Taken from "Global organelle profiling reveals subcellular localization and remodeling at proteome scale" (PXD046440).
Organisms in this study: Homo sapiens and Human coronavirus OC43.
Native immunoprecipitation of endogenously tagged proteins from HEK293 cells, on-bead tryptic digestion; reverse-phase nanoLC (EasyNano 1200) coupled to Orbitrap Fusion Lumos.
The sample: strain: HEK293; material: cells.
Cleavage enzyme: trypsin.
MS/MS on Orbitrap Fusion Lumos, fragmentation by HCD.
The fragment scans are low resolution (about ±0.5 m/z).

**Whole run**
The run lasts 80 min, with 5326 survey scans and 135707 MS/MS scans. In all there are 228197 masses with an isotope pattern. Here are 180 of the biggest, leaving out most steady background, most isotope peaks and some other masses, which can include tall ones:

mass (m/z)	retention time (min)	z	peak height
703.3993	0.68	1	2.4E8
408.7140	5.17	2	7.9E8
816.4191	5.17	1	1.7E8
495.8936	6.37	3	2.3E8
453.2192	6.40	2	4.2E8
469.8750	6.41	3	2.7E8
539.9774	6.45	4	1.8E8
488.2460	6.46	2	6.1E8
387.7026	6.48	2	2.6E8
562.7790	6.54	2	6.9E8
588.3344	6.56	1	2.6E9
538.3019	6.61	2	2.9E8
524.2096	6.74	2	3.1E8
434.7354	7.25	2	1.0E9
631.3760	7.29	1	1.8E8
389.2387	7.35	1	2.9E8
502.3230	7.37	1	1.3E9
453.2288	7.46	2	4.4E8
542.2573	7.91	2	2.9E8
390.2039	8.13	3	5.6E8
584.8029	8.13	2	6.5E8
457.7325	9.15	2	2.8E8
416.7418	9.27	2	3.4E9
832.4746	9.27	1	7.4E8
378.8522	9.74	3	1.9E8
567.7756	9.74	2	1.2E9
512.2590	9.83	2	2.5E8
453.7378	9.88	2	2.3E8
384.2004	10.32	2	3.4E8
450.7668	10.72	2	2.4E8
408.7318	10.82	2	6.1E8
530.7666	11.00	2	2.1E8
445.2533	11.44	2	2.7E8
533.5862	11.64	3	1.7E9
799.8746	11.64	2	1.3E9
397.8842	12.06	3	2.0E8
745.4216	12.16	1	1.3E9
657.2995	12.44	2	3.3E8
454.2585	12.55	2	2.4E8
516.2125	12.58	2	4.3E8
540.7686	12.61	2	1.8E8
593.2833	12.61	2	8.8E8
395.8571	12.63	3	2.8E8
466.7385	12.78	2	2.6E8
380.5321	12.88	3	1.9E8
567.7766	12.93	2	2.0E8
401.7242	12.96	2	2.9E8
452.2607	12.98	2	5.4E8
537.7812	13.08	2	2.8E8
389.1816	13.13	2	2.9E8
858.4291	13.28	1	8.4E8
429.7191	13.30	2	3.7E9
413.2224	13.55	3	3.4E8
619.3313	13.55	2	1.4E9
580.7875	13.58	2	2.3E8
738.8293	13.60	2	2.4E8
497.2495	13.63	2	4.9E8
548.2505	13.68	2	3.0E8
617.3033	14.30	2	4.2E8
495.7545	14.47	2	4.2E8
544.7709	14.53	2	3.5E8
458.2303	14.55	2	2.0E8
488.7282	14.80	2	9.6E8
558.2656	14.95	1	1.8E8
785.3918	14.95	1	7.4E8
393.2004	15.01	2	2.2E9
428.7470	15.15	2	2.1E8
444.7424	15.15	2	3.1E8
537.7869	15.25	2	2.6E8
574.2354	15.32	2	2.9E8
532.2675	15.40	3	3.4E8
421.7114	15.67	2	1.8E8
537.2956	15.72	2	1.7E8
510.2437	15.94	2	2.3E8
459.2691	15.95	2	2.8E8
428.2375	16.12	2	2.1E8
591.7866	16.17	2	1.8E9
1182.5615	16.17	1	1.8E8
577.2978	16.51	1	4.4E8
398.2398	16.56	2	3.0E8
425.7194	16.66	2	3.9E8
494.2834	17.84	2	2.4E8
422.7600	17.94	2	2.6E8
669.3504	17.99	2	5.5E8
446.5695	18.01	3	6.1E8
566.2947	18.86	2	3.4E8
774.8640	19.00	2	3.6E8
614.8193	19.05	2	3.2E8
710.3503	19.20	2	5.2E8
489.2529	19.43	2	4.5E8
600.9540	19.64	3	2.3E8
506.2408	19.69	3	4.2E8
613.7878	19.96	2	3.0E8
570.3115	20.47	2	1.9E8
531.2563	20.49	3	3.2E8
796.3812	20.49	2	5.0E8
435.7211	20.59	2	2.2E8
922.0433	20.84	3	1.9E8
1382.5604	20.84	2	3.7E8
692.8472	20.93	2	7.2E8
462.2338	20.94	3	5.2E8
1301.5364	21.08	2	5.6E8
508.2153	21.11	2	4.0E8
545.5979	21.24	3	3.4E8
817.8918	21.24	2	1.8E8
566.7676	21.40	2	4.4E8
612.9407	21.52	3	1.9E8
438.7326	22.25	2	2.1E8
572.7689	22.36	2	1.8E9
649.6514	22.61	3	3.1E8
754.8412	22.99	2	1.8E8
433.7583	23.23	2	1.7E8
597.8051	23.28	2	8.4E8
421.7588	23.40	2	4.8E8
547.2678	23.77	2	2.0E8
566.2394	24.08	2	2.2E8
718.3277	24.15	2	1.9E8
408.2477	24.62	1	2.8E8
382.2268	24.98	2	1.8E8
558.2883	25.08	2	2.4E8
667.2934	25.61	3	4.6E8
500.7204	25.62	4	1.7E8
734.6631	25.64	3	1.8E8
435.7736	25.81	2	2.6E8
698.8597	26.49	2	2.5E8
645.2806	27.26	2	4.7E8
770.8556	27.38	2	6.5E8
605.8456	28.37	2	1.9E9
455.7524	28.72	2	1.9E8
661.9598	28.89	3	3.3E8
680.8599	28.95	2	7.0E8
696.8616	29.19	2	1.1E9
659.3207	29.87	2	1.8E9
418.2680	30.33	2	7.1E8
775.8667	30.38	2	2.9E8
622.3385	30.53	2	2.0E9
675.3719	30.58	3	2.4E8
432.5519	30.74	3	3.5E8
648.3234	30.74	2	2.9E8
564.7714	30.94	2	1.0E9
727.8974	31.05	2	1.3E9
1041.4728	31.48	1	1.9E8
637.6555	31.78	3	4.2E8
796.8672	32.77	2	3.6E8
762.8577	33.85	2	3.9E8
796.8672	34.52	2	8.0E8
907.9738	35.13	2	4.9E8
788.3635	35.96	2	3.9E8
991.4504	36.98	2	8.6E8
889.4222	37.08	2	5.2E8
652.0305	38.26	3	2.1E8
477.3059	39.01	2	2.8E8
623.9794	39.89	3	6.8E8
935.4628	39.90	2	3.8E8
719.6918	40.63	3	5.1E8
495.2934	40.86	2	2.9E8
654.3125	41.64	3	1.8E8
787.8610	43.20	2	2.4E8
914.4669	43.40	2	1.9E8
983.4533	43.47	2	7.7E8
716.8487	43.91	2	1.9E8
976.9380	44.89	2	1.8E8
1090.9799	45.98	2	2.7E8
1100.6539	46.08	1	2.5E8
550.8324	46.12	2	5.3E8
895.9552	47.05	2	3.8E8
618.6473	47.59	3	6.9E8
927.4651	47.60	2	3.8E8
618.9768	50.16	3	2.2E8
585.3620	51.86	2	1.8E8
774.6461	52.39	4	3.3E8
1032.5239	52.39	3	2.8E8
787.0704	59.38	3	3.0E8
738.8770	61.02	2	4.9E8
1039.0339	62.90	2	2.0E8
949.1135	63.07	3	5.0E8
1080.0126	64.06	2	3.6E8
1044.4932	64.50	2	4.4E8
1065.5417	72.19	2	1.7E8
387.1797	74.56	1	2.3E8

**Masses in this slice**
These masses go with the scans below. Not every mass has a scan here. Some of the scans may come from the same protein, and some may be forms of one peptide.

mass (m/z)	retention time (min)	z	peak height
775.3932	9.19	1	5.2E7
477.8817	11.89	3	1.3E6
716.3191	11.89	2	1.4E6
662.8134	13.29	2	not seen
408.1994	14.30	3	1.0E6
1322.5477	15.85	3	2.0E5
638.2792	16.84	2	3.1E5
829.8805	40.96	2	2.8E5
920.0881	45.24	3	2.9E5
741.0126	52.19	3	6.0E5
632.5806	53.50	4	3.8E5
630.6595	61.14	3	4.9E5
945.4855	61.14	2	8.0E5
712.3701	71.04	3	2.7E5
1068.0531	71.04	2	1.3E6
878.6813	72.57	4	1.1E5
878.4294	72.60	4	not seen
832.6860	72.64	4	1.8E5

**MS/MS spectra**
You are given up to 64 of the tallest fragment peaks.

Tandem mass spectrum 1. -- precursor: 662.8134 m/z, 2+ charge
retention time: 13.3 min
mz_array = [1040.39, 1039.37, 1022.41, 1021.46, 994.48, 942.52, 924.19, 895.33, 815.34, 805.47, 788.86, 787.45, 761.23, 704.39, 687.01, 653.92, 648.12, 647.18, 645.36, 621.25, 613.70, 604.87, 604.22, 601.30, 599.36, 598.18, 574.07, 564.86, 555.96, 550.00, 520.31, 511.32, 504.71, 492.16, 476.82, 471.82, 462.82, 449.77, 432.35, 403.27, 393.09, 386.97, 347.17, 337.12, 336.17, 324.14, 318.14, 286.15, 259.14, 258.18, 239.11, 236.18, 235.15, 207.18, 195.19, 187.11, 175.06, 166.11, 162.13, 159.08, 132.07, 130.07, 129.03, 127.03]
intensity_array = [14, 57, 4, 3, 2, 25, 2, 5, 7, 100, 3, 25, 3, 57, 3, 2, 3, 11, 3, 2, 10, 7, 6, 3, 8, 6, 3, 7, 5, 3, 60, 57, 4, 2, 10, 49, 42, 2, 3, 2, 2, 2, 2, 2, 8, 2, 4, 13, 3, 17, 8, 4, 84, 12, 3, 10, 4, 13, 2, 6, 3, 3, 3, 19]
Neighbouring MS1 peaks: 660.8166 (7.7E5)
Likeliest peptide: VWPHTGPTNC(+57.02)R (confidence 0.99)
Identified fragments: {"Imm-W": 159.08, "y1": 175.06, "a2": 258.18, "b2": 286.15, "y2-NH3": 318.14, "y7^2+": 403.27, "y8-H2O^2+": 462.82, "y8^2+": 471.82, "a4": 492.16, "y9-H2O^2+": 511.32, "b4": 520.31, "y10^2+": 613.70, "b5": 621.25, "y5": 647.18, "y5 13C": 648.12, "y6": 704.39, "y7-H2O": 787.45, "y7": 805.47, "y8": 942.52, "y9-H2O": 1021.46, "y9-NH3": 1022.41, "y9": 1039.37, "y9 13C": 1040.39}

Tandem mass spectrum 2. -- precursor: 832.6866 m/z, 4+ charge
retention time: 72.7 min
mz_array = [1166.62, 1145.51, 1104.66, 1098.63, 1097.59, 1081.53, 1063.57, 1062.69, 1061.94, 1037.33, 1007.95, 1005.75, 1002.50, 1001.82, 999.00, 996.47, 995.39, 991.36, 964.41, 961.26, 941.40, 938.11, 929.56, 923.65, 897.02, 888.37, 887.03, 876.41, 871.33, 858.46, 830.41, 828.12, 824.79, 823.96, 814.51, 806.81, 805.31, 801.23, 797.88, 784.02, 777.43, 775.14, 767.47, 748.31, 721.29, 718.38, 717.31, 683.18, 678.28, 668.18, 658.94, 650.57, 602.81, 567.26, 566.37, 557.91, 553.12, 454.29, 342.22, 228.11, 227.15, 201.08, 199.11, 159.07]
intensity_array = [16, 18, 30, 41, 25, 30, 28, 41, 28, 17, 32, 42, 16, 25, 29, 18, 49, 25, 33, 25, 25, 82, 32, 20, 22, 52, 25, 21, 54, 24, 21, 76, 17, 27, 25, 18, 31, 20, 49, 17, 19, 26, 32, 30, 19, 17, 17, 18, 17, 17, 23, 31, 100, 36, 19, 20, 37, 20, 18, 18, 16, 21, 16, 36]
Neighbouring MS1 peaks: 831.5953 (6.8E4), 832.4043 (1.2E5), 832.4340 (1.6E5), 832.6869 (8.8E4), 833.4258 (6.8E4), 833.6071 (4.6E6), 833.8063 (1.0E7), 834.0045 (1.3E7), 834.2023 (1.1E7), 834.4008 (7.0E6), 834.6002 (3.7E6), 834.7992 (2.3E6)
Likeliest peptide: RLTPISVLDHALESLDNLRPGDC(+57.02)IVC(+57.02)FSK at M+2 (confidence 0.50) / RLTPISVLDHALESLDN(+0.98)LRPGDC(+57.02)IVC(+57.02)FSK at M+1 (confidence 0.05) / something unlisted (confidence 0.45)
The extra dalton could be deamidation or an isotope peak.
Identified fragments (top candidate): {"b10^2+": 567.26, "b11^2+": 602.81, "b12^2+": 658.94, "b7": 767.47, "b22^3+": 805.31, "b15-H2O^2+": 814.51, "b15^2+": 823.96, "y23^3+": 887.03, "b17^2+": 938.11, "y16^2+": 941.40, "b9": 995.39, "b9 13C": 996.47, "y17^2+": 1005.75, "y18^2+": 1061.94, "y19^2+": 1097.59, "a10": 1104.66}

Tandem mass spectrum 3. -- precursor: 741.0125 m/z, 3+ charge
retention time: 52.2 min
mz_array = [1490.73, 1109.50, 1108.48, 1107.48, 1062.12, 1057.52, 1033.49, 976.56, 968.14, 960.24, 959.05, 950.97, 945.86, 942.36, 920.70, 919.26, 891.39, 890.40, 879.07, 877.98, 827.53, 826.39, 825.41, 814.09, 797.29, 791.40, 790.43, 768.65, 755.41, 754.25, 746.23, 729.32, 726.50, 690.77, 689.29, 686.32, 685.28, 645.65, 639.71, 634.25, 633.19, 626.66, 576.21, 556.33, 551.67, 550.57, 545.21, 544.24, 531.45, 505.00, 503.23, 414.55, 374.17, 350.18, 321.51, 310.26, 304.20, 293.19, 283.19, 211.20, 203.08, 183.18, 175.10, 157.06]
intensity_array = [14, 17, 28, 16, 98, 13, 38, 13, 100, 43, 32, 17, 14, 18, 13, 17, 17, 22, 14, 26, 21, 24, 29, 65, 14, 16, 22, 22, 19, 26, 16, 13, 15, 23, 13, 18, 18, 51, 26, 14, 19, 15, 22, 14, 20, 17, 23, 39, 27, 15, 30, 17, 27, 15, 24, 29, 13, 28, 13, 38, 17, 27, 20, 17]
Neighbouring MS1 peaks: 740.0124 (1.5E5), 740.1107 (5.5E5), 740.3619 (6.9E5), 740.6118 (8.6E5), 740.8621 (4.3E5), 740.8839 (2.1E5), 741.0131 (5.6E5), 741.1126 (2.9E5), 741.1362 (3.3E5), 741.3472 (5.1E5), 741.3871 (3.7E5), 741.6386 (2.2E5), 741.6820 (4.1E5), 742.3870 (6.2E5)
Likeliest peptide: VGFYGAHFGDLDEQEFVYK (confidence 0.99)
Identified fragments: {"b2": 157.06, "y2-NH3": 293.19, "b3": 304.20, "y2": 310.26, "y4": 556.33, "y5": 685.28, "y17^3+": 689.29, "y13^2+": 814.09, "y15^2+": 877.98, "y7": 942.36, "y16^2+": 959.05, "y8": 1057.52}

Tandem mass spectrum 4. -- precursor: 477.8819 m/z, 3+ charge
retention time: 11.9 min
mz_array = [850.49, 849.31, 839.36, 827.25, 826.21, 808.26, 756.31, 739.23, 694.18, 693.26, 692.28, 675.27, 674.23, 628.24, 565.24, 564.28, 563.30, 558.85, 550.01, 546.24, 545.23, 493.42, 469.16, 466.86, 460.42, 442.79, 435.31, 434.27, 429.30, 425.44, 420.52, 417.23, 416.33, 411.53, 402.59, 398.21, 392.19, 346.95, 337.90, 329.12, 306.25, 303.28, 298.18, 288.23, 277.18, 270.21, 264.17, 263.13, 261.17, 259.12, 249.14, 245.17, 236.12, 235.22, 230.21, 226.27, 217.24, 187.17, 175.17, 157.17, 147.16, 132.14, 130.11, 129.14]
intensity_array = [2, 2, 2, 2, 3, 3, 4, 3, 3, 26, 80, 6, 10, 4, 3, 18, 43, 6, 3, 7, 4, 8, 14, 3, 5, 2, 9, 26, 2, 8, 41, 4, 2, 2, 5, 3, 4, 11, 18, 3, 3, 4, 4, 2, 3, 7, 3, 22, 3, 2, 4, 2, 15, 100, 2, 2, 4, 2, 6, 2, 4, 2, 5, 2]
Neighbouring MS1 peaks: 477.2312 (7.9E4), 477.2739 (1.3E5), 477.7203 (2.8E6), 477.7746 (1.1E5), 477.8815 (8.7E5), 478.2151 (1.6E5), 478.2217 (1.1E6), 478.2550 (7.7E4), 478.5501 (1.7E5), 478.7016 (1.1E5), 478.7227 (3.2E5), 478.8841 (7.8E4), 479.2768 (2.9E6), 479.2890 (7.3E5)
Likeliest peptide: EWMTQQTEHNK (confidence 0.90)
Identified fragments: {"y1-H2O": 129.14, "y1": 147.16, "y2": 261.17, "a2": 288.23, "y3": 398.21, "y7^2+": 442.79, "y8^2+": 493.42, "y9^2+": 558.85, "y5": 628.24, "y6": 756.31}

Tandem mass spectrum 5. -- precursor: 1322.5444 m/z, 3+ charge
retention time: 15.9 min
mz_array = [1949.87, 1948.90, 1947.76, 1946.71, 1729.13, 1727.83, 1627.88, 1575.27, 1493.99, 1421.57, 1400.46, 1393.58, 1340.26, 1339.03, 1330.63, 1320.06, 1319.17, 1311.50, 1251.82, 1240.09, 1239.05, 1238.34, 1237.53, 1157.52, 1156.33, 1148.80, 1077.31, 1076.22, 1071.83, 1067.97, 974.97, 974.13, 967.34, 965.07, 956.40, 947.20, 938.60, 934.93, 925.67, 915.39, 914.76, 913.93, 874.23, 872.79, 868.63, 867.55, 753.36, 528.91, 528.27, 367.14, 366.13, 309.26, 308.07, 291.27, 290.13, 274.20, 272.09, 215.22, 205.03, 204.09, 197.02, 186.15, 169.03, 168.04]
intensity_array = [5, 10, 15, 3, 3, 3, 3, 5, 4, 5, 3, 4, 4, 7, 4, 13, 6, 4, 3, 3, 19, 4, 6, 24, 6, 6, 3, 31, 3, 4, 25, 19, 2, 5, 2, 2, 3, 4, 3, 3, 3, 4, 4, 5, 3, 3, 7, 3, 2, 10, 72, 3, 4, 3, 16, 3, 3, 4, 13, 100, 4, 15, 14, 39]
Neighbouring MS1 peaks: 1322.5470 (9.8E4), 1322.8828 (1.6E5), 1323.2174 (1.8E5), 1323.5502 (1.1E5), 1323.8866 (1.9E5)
Likeliest peptide: not identified

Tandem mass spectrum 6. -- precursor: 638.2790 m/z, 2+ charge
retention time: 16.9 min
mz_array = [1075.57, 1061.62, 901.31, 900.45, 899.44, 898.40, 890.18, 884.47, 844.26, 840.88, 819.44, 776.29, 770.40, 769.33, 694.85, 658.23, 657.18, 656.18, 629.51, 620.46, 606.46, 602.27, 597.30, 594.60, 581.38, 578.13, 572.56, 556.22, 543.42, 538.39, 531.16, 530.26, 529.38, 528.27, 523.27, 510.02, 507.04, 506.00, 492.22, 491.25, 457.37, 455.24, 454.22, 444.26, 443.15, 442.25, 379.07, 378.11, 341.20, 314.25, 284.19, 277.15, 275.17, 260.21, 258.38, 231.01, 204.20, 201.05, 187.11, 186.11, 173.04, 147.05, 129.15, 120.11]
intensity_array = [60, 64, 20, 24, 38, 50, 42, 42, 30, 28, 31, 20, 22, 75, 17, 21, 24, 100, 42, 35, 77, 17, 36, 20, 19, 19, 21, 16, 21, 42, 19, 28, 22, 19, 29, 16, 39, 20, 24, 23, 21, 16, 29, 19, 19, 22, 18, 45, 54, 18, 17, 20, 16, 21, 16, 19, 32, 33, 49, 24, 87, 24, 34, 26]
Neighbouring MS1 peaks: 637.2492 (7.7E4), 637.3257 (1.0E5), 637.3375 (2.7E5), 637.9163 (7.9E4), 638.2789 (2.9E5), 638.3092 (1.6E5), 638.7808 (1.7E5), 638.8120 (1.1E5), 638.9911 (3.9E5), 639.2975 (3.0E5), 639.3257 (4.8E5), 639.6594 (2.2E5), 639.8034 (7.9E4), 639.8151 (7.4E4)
Likeliest peptide: DDM(+15.99)ELSDLHGK (confidence 0.99)
Identified fragments: {"y1-H2O": 129.15, "y1": 147.05, "y2-H2O": 186.11, "y2": 204.20, "b2": 231.01, "y3": 341.20, "b3": 378.11, "y4": 454.22, "b4": 507.04, "y9^2+": 523.27, "b5-H2O": 602.27, "precursor-H2O^2+": 629.51, "y6": 656.18, "y6 13C": 657.18, "y7": 769.33, "y7 13C": 770.40, "y8": 898.40}

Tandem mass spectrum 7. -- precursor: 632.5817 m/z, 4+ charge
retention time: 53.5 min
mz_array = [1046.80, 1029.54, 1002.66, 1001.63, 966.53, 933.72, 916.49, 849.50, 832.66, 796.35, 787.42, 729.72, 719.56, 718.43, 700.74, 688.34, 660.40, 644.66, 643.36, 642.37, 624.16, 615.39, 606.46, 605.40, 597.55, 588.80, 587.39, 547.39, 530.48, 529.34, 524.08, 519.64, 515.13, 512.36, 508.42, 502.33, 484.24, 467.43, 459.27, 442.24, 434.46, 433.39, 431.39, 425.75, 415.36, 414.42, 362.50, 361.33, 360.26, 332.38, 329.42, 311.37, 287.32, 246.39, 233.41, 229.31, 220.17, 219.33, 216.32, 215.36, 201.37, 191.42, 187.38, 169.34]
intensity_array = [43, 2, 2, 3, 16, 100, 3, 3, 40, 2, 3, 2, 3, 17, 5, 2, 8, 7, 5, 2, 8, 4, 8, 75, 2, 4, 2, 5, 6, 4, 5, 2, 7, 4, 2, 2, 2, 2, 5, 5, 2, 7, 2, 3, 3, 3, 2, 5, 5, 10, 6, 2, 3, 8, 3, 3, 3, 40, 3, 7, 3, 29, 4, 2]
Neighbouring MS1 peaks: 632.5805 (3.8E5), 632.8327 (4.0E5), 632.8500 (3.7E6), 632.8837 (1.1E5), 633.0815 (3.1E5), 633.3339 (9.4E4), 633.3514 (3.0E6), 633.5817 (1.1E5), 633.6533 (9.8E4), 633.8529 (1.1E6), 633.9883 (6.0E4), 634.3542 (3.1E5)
Likeliest peptide: unidentified

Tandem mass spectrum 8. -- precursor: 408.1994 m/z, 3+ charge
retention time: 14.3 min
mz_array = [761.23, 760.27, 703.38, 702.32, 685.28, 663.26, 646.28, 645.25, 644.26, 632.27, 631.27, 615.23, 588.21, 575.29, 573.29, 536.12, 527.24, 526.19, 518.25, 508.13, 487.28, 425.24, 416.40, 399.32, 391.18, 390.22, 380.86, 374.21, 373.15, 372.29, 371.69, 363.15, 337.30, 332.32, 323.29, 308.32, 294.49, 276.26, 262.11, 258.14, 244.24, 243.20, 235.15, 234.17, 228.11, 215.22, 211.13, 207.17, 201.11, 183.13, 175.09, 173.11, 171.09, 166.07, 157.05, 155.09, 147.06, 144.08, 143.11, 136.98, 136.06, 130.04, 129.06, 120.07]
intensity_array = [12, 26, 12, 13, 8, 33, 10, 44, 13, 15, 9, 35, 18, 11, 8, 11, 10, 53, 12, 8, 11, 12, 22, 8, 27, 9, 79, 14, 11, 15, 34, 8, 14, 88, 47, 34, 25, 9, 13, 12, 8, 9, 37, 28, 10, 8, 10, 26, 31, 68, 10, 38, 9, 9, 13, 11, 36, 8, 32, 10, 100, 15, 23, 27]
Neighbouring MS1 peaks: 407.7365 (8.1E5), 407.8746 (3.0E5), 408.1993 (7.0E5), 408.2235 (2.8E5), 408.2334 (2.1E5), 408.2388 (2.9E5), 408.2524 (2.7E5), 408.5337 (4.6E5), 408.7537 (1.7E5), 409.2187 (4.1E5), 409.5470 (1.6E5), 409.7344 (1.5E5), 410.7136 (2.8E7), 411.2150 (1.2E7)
Likeliest peptide: EVYAPHTSYR (confidence 0.90)
Identified fragments: {"Imm-Y": 136.06, "y1-H2O": 157.05, "y1": 175.09, "a2": 201.11, "b2-H2O": 211.13, "y5^2+ or y8^3+": 332.32, "b3-H2O": 374.21, "y6^2+": 380.86, "y7^2+": 416.40, "y3": 425.24, "y4-H2O": 508.13, "y4": 526.19, "y4 13C": 527.24, "y5": 663.26, "y6": 760.27, "y6 13C": 761.23}

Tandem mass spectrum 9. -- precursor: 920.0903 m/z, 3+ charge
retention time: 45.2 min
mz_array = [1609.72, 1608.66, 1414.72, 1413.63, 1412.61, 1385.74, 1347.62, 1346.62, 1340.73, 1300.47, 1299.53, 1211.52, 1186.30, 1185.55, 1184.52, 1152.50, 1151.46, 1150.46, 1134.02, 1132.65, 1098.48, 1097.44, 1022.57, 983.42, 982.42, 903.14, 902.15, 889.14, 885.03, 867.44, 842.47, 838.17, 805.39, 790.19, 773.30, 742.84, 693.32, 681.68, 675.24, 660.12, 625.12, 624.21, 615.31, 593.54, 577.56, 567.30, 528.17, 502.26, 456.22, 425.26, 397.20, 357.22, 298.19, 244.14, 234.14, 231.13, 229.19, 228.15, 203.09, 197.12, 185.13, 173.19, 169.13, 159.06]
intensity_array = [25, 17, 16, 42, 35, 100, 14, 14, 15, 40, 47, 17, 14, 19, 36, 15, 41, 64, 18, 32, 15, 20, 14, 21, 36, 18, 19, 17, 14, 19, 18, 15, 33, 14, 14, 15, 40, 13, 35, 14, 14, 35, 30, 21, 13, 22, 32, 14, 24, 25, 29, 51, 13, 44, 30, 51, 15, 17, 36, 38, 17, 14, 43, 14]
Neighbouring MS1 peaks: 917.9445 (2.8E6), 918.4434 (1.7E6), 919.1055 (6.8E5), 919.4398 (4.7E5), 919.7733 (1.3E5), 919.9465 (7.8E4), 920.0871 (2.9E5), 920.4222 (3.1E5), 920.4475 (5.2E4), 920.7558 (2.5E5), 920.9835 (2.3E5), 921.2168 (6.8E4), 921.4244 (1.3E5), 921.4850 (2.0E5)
Likeliest peptide: TELNYK(+57.02)NTEPVLDSDGSYFMYSK (confidence 0.50) / TELNYKNTE(+57.02)PVLDSDGSYFMYSK (confidence 0.10) / (+57.02)-TELNYKNTEPVLDSDGSYFMYSK (confidence 0.05) / something unlisted (confidence 0.35)
The doubt is over which residue is modified.
Identified fragments (top candidate): {"a2": 203.09, "b2": 231.13, "y2": 234.14, "y3": 397.20, "y4": 528.17, "b10^2+": 624.21, "y5": 675.24, "b15^2+": 889.14, "y8": 982.42, "y8 13C": 983.42, "y9": 1097.44, "y9 13C": 1098.48, "b9": 1150.46, "b9 13C": 1151.46, "y10": 1184.52, "y10 13C": 1185.55, "y11": 1299.53, "y11 13C": 1300.47, "b11": 1346.62, "b11 13C": 1347.62, "y12": 1412.61, "y14": 1608.66}

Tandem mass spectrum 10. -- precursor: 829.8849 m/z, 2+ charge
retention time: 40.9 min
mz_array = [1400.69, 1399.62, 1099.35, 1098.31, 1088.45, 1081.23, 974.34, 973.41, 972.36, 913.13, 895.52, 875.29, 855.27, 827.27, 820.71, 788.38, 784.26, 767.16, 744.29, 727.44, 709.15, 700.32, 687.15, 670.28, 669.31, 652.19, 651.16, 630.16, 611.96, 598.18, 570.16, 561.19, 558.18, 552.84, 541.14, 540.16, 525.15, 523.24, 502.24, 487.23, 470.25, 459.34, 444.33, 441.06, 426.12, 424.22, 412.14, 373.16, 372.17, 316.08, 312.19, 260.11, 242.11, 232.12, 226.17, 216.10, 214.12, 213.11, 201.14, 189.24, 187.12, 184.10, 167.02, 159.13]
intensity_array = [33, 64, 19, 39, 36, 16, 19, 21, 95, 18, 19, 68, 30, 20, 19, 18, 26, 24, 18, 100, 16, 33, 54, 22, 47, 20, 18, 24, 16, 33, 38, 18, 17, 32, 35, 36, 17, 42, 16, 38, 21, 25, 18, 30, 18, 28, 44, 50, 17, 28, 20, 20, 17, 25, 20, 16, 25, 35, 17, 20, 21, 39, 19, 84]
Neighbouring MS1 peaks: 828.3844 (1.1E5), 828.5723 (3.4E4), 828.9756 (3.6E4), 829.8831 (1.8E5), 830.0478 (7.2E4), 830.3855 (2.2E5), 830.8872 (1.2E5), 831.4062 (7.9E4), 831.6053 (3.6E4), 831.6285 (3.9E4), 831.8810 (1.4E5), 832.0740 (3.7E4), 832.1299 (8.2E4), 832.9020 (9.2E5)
Likeliest peptide: VTNGSVEPQGEWEGAV (confidence 0.99)
Identified fragments: {"Imm-W": 159.13, "y2": 189.24, "b2": 201.14, "b4": 372.17, "b5-H2O": 441.06, "b5": 459.34, "b6-H2O": 540.16, "b6": 558.18, "y5": 561.19, "b7-H2O": 669.31, "b7": 687.15, "b8-NH3": 767.16, "b8": 784.26, "precursor-H2O^2+": 820.71, "y8": 875.29, "y9": 972.36, "y9 13C": 973.41, "b11-NH3": 1081.23, "b11": 1098.31, "b11 13C": 1099.35}

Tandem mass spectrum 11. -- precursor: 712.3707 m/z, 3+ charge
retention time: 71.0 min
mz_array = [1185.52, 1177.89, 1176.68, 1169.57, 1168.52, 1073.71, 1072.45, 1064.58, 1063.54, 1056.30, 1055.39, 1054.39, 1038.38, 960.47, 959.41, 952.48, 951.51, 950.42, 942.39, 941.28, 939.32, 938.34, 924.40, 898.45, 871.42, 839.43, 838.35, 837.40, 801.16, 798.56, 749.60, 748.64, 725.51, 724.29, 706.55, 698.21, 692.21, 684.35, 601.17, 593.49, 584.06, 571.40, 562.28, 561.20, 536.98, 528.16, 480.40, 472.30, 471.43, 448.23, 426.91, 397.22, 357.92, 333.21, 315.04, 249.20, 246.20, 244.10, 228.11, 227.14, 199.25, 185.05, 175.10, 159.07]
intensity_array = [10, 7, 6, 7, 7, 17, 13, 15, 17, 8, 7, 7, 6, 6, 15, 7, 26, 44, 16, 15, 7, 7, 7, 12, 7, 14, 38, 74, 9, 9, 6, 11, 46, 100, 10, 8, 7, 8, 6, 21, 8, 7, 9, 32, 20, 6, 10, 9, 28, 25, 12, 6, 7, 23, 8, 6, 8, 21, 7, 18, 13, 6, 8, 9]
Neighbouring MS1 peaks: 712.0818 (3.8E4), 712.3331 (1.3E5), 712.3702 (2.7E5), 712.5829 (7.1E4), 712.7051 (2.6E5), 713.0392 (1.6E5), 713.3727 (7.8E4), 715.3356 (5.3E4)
Likeliest peptide: DQANDGLSSALLILYLDSAR (confidence 0.99)
Identified fragments: {"y1": 175.10, "b2": 244.10, "y2": 246.20, "b3": 315.04, "y3": 333.21, "y4": 448.23, "b10^2+": 480.40, "b11^2+": 536.98, "y5": 561.20, "y5 13C": 562.28, "b12^2+": 593.49, "b6": 601.17, "y6": 724.29, "b8": 801.16, "y7": 837.40, "y7 13C": 838.35, "b10-NH3": 942.39, "y8": 950.42, "y8 13C": 951.51, "b10": 959.41, "b10 13C": 960.47, "b11-H2O": 1054.39, "b11-NH3": 1055.39, "y9": 1063.54, "b11": 1072.45, "b12-NH3": 1168.52, "y10": 1176.68, "b12": 1185.52}

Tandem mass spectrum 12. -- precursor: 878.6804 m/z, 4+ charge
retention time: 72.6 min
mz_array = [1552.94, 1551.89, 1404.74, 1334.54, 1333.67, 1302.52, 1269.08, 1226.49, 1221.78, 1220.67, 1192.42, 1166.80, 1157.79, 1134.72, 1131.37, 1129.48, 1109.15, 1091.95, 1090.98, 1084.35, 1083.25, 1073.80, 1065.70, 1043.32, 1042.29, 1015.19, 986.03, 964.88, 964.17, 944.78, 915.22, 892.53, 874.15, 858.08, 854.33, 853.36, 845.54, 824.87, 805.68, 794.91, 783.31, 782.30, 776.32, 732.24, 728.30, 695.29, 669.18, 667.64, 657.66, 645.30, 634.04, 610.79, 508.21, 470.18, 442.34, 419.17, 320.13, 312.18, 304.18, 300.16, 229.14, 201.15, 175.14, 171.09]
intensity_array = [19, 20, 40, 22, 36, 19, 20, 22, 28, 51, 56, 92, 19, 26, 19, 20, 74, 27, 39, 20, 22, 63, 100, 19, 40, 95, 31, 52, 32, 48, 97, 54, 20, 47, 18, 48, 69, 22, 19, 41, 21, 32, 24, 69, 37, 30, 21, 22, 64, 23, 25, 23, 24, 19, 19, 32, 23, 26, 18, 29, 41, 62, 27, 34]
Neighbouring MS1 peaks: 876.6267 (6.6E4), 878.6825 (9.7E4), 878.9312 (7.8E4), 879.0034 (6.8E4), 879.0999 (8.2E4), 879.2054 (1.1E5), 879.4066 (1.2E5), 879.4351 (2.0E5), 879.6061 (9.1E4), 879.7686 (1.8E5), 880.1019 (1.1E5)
Likeliest peptide: HAELGNHAEAAQC(+57.02)MVHAAALVAEYLALLEDHR at M+1 (confidence 0.60) / something unlisted (confidence 0.40)
Identified fragments: {"y1": 175.14, "y2": 312.18, "b3-H2O": 320.13, "b5": 508.21, "b19^3+": 657.66, "y5": 669.18, "b13^2+ or b20^3+": 695.29, "b21^3+": 728.30, "y6": 782.30, "y6 13C": 783.31, "b23^3+": 794.91, "y7": 853.36, "y7 13C": 854.33, "precursor-H2O^4+": 874.15, "y26^3+": 964.17, "b20^2+": 1042.29, "y9": 1129.48}

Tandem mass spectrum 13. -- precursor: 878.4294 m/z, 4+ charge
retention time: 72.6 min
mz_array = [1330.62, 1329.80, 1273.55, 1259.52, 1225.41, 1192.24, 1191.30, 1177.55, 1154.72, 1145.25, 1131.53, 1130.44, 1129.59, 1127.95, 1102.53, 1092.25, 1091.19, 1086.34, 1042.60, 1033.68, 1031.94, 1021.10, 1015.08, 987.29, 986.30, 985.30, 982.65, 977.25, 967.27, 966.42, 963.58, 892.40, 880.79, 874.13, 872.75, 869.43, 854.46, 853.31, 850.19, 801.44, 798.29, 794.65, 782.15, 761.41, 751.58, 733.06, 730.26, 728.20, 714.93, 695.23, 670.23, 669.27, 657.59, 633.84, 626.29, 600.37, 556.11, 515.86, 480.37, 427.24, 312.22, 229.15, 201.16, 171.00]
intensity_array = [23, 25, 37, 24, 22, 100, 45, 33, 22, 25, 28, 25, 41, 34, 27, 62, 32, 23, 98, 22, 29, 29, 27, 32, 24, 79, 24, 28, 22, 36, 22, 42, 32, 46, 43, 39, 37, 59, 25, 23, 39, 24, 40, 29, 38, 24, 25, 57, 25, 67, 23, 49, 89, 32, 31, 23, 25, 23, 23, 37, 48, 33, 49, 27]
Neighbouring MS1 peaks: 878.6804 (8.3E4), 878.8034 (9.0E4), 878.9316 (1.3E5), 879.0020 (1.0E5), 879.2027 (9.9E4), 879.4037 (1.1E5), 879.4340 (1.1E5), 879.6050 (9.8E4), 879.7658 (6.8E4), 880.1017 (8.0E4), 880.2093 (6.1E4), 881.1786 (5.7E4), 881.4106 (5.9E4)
Likeliest peptide: HAELGNHAEAAQC(+57.02)MVHAAALVAEYLALLEDHR (confidence 0.99)
Identified fragments: {"y2": 312.22, "y3": 427.24, "b9^2+": 480.37, "b10^2+": 515.86, "y4": 556.11, "b18^3+": 633.84, "b19^3+": 657.59, "y5": 669.27, "y5 13C": 670.23, "b13^2+ or b20^3+": 695.23, "y12^2+": 714.93, "b21^3+": 728.20, "y6": 782.15, "b23^3+": 794.65, "y7": 853.31, "y7 13C": 854.46, "precursor-H2O^4+": 874.13, "y8": 966.42, "y8 13C": 967.27, "b19^2+": 985.30, "y28^3+": 1021.10, "y9": 1129.59, "y9 13C": 1130.44, "b23^2+": 1191.30, "b24^2+": 1273.55, "b25^2+ or y11": 1329.80}

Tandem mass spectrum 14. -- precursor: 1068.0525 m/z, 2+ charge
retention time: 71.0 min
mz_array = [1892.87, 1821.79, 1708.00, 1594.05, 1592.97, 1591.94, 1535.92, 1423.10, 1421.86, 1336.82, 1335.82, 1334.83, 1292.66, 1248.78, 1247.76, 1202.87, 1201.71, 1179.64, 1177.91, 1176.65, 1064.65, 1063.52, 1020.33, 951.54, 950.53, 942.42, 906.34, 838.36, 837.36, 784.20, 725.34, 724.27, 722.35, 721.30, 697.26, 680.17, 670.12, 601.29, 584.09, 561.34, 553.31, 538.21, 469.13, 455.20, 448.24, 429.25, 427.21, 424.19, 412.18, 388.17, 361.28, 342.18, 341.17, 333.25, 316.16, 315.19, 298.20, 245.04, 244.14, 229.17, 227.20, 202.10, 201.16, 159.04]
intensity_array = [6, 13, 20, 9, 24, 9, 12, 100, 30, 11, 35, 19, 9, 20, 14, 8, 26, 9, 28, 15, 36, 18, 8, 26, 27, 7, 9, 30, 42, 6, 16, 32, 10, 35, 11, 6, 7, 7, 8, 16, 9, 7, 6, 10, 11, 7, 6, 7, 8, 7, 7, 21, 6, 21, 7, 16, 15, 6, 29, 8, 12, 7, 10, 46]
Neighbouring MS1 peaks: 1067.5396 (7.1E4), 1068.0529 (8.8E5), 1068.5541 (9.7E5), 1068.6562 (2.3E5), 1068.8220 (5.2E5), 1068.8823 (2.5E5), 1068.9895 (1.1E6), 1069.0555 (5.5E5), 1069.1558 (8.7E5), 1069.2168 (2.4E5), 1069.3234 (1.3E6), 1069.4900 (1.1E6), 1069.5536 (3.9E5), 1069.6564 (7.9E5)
The same neutral mass as scan 11, at another charge and at about the same time. Recurring here: scan 11's y3, y4, y5, y6, y7, y8, y9 and y10.
Likeliest peptide: DQANDGLSSALLILYLDSAR (confidence 0.99)
Identified fragments: {"b2-NH3": 227.20, "y2-NH3": 229.17, "b2": 244.14, "b3-NH3": 298.20, "b3": 315.19, "y3": 333.25, "b4-NH3": 412.18, "b4": 429.25, "y4": 448.24, "y5": 561.34, "b6-NH3": 584.09, "b6": 601.29, "b7-NH3": 697.26, "y6": 724.27, "y6 13C": 725.34, "b8-NH3": 784.20, "y7": 837.36, "b10-NH3": 942.42, "y8": 950.53, "y9": 1063.52, "y10": 1176.65, "y11": 1247.76, "y12": 1334.83, "y13": 1421.86, "y15": 1591.94}

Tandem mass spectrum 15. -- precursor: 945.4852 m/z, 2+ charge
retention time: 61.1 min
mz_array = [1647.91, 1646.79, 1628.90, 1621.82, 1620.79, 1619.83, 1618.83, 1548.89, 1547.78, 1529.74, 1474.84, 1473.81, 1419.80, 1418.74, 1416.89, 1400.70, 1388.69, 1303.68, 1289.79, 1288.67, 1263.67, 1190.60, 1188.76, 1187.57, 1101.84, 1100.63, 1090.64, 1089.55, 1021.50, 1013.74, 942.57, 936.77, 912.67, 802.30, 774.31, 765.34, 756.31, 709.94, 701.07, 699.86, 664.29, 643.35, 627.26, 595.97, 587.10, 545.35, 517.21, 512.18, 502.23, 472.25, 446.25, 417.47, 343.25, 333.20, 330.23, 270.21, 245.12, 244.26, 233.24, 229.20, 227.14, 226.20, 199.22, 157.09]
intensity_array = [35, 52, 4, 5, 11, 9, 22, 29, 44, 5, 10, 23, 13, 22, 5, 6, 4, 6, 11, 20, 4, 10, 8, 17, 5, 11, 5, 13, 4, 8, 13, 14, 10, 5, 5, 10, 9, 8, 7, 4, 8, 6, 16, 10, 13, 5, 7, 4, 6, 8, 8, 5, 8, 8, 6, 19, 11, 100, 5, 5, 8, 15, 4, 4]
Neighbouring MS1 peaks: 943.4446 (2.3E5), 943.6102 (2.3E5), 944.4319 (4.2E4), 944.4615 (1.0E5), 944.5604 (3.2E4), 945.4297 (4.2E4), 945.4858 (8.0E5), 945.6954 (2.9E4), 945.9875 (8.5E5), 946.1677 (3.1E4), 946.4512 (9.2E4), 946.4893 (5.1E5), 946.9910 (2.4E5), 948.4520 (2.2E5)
Likeliest peptide: ERLLDEWFTLDEVPK (confidence 0.98)
Identified fragments: {"y2-H2O": 226.20, "y2": 244.26, "y3": 343.25, "y4": 472.25, "b4": 512.18, "b8^2+": 545.35, "y5 or b9-H2O^2+": 587.10, "b9^2+": 595.97, "b5": 627.26, "b11^2+": 709.94, "b6": 756.31, "precursor-H2O^2+": 936.77, "b7": 942.57, "b8": 1089.55, "b8 13C": 1090.64, "b9": 1190.60, "y10": 1263.67, "b10": 1303.68, "b11-H2O": 1400.70, "b11": 1418.74, "b11 13C": 1419.80, "y12-H2O": 1473.81, "y12-H2O 13C": 1474.84, "b12-H2O": 1529.74, "b12": 1547.78, "b12 13C": 1548.89, "a13": 1618.83, "b13-H2O": 1628.90, "b13": 1646.79, "b13 13C": 1647.91}

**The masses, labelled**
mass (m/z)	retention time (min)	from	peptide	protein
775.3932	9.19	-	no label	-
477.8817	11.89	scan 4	EWMTQQTEHNK	SUPV3L1
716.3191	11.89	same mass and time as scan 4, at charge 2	EWMTQQTEHNK	SUPV3L1
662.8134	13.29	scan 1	VWPHTGPTNC(+57.02)R	ASPH
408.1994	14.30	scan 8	EVYAPHTSYR	DOCK6
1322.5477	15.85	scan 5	no label	-
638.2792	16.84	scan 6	DDM(+15.99)ELSDLHGK	PDPR
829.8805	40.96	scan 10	VTNGSVEPQGEWEGAV	GPR107
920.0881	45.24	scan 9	TELNYK(+57.02)NTEPVLDSDGSYFMYSK (uncertain)	-
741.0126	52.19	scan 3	VGFYGAHFGDLDEQEFVYK	DOCK6
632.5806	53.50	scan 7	no label	-
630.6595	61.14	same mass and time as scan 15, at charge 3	ERLLDEWFTLDEVPK	ESYT2
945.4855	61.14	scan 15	ERLLDEWFTLDEVPK	ESYT2
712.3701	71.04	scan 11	DQANDGLSSALLILYLDSAR	ESYT2
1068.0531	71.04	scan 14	DQANDGLSSALLILYLDSAR	ESYT2
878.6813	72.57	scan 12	HAELGNHAEAAQC(+57.02)MVHAAALVAEYLALLEDHR at M+1 (uncertain)	DOCK6, if the peptide is right
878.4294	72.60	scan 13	HAELGNHAEAAQC(+57.02)MVHAAALVAEYLALLEDHR	DOCK6
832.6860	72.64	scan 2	RLTPISVLDHALESLDNLRPGDC(+57.02)IVC(+57.02)FSK at M+2 (uncertain)	SUPV3L1, if the peptide is right

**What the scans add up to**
- Scans 3, 8 and 13: 3 peptides of Dedicator of cytokinesis protein 6 (DOCK6, Q96HP0). These scans cover residues 539-548, 1607-1638 and 1754-1772 of its 2047 residues. Scan 12 may belong here too.
- Scans 11, 14 and 15: 2 peptides of Extended synaptotagmin-2 (ESYT2, A0FGR8). These scans cover residues 482-496 and 527-546 of its 921 residues.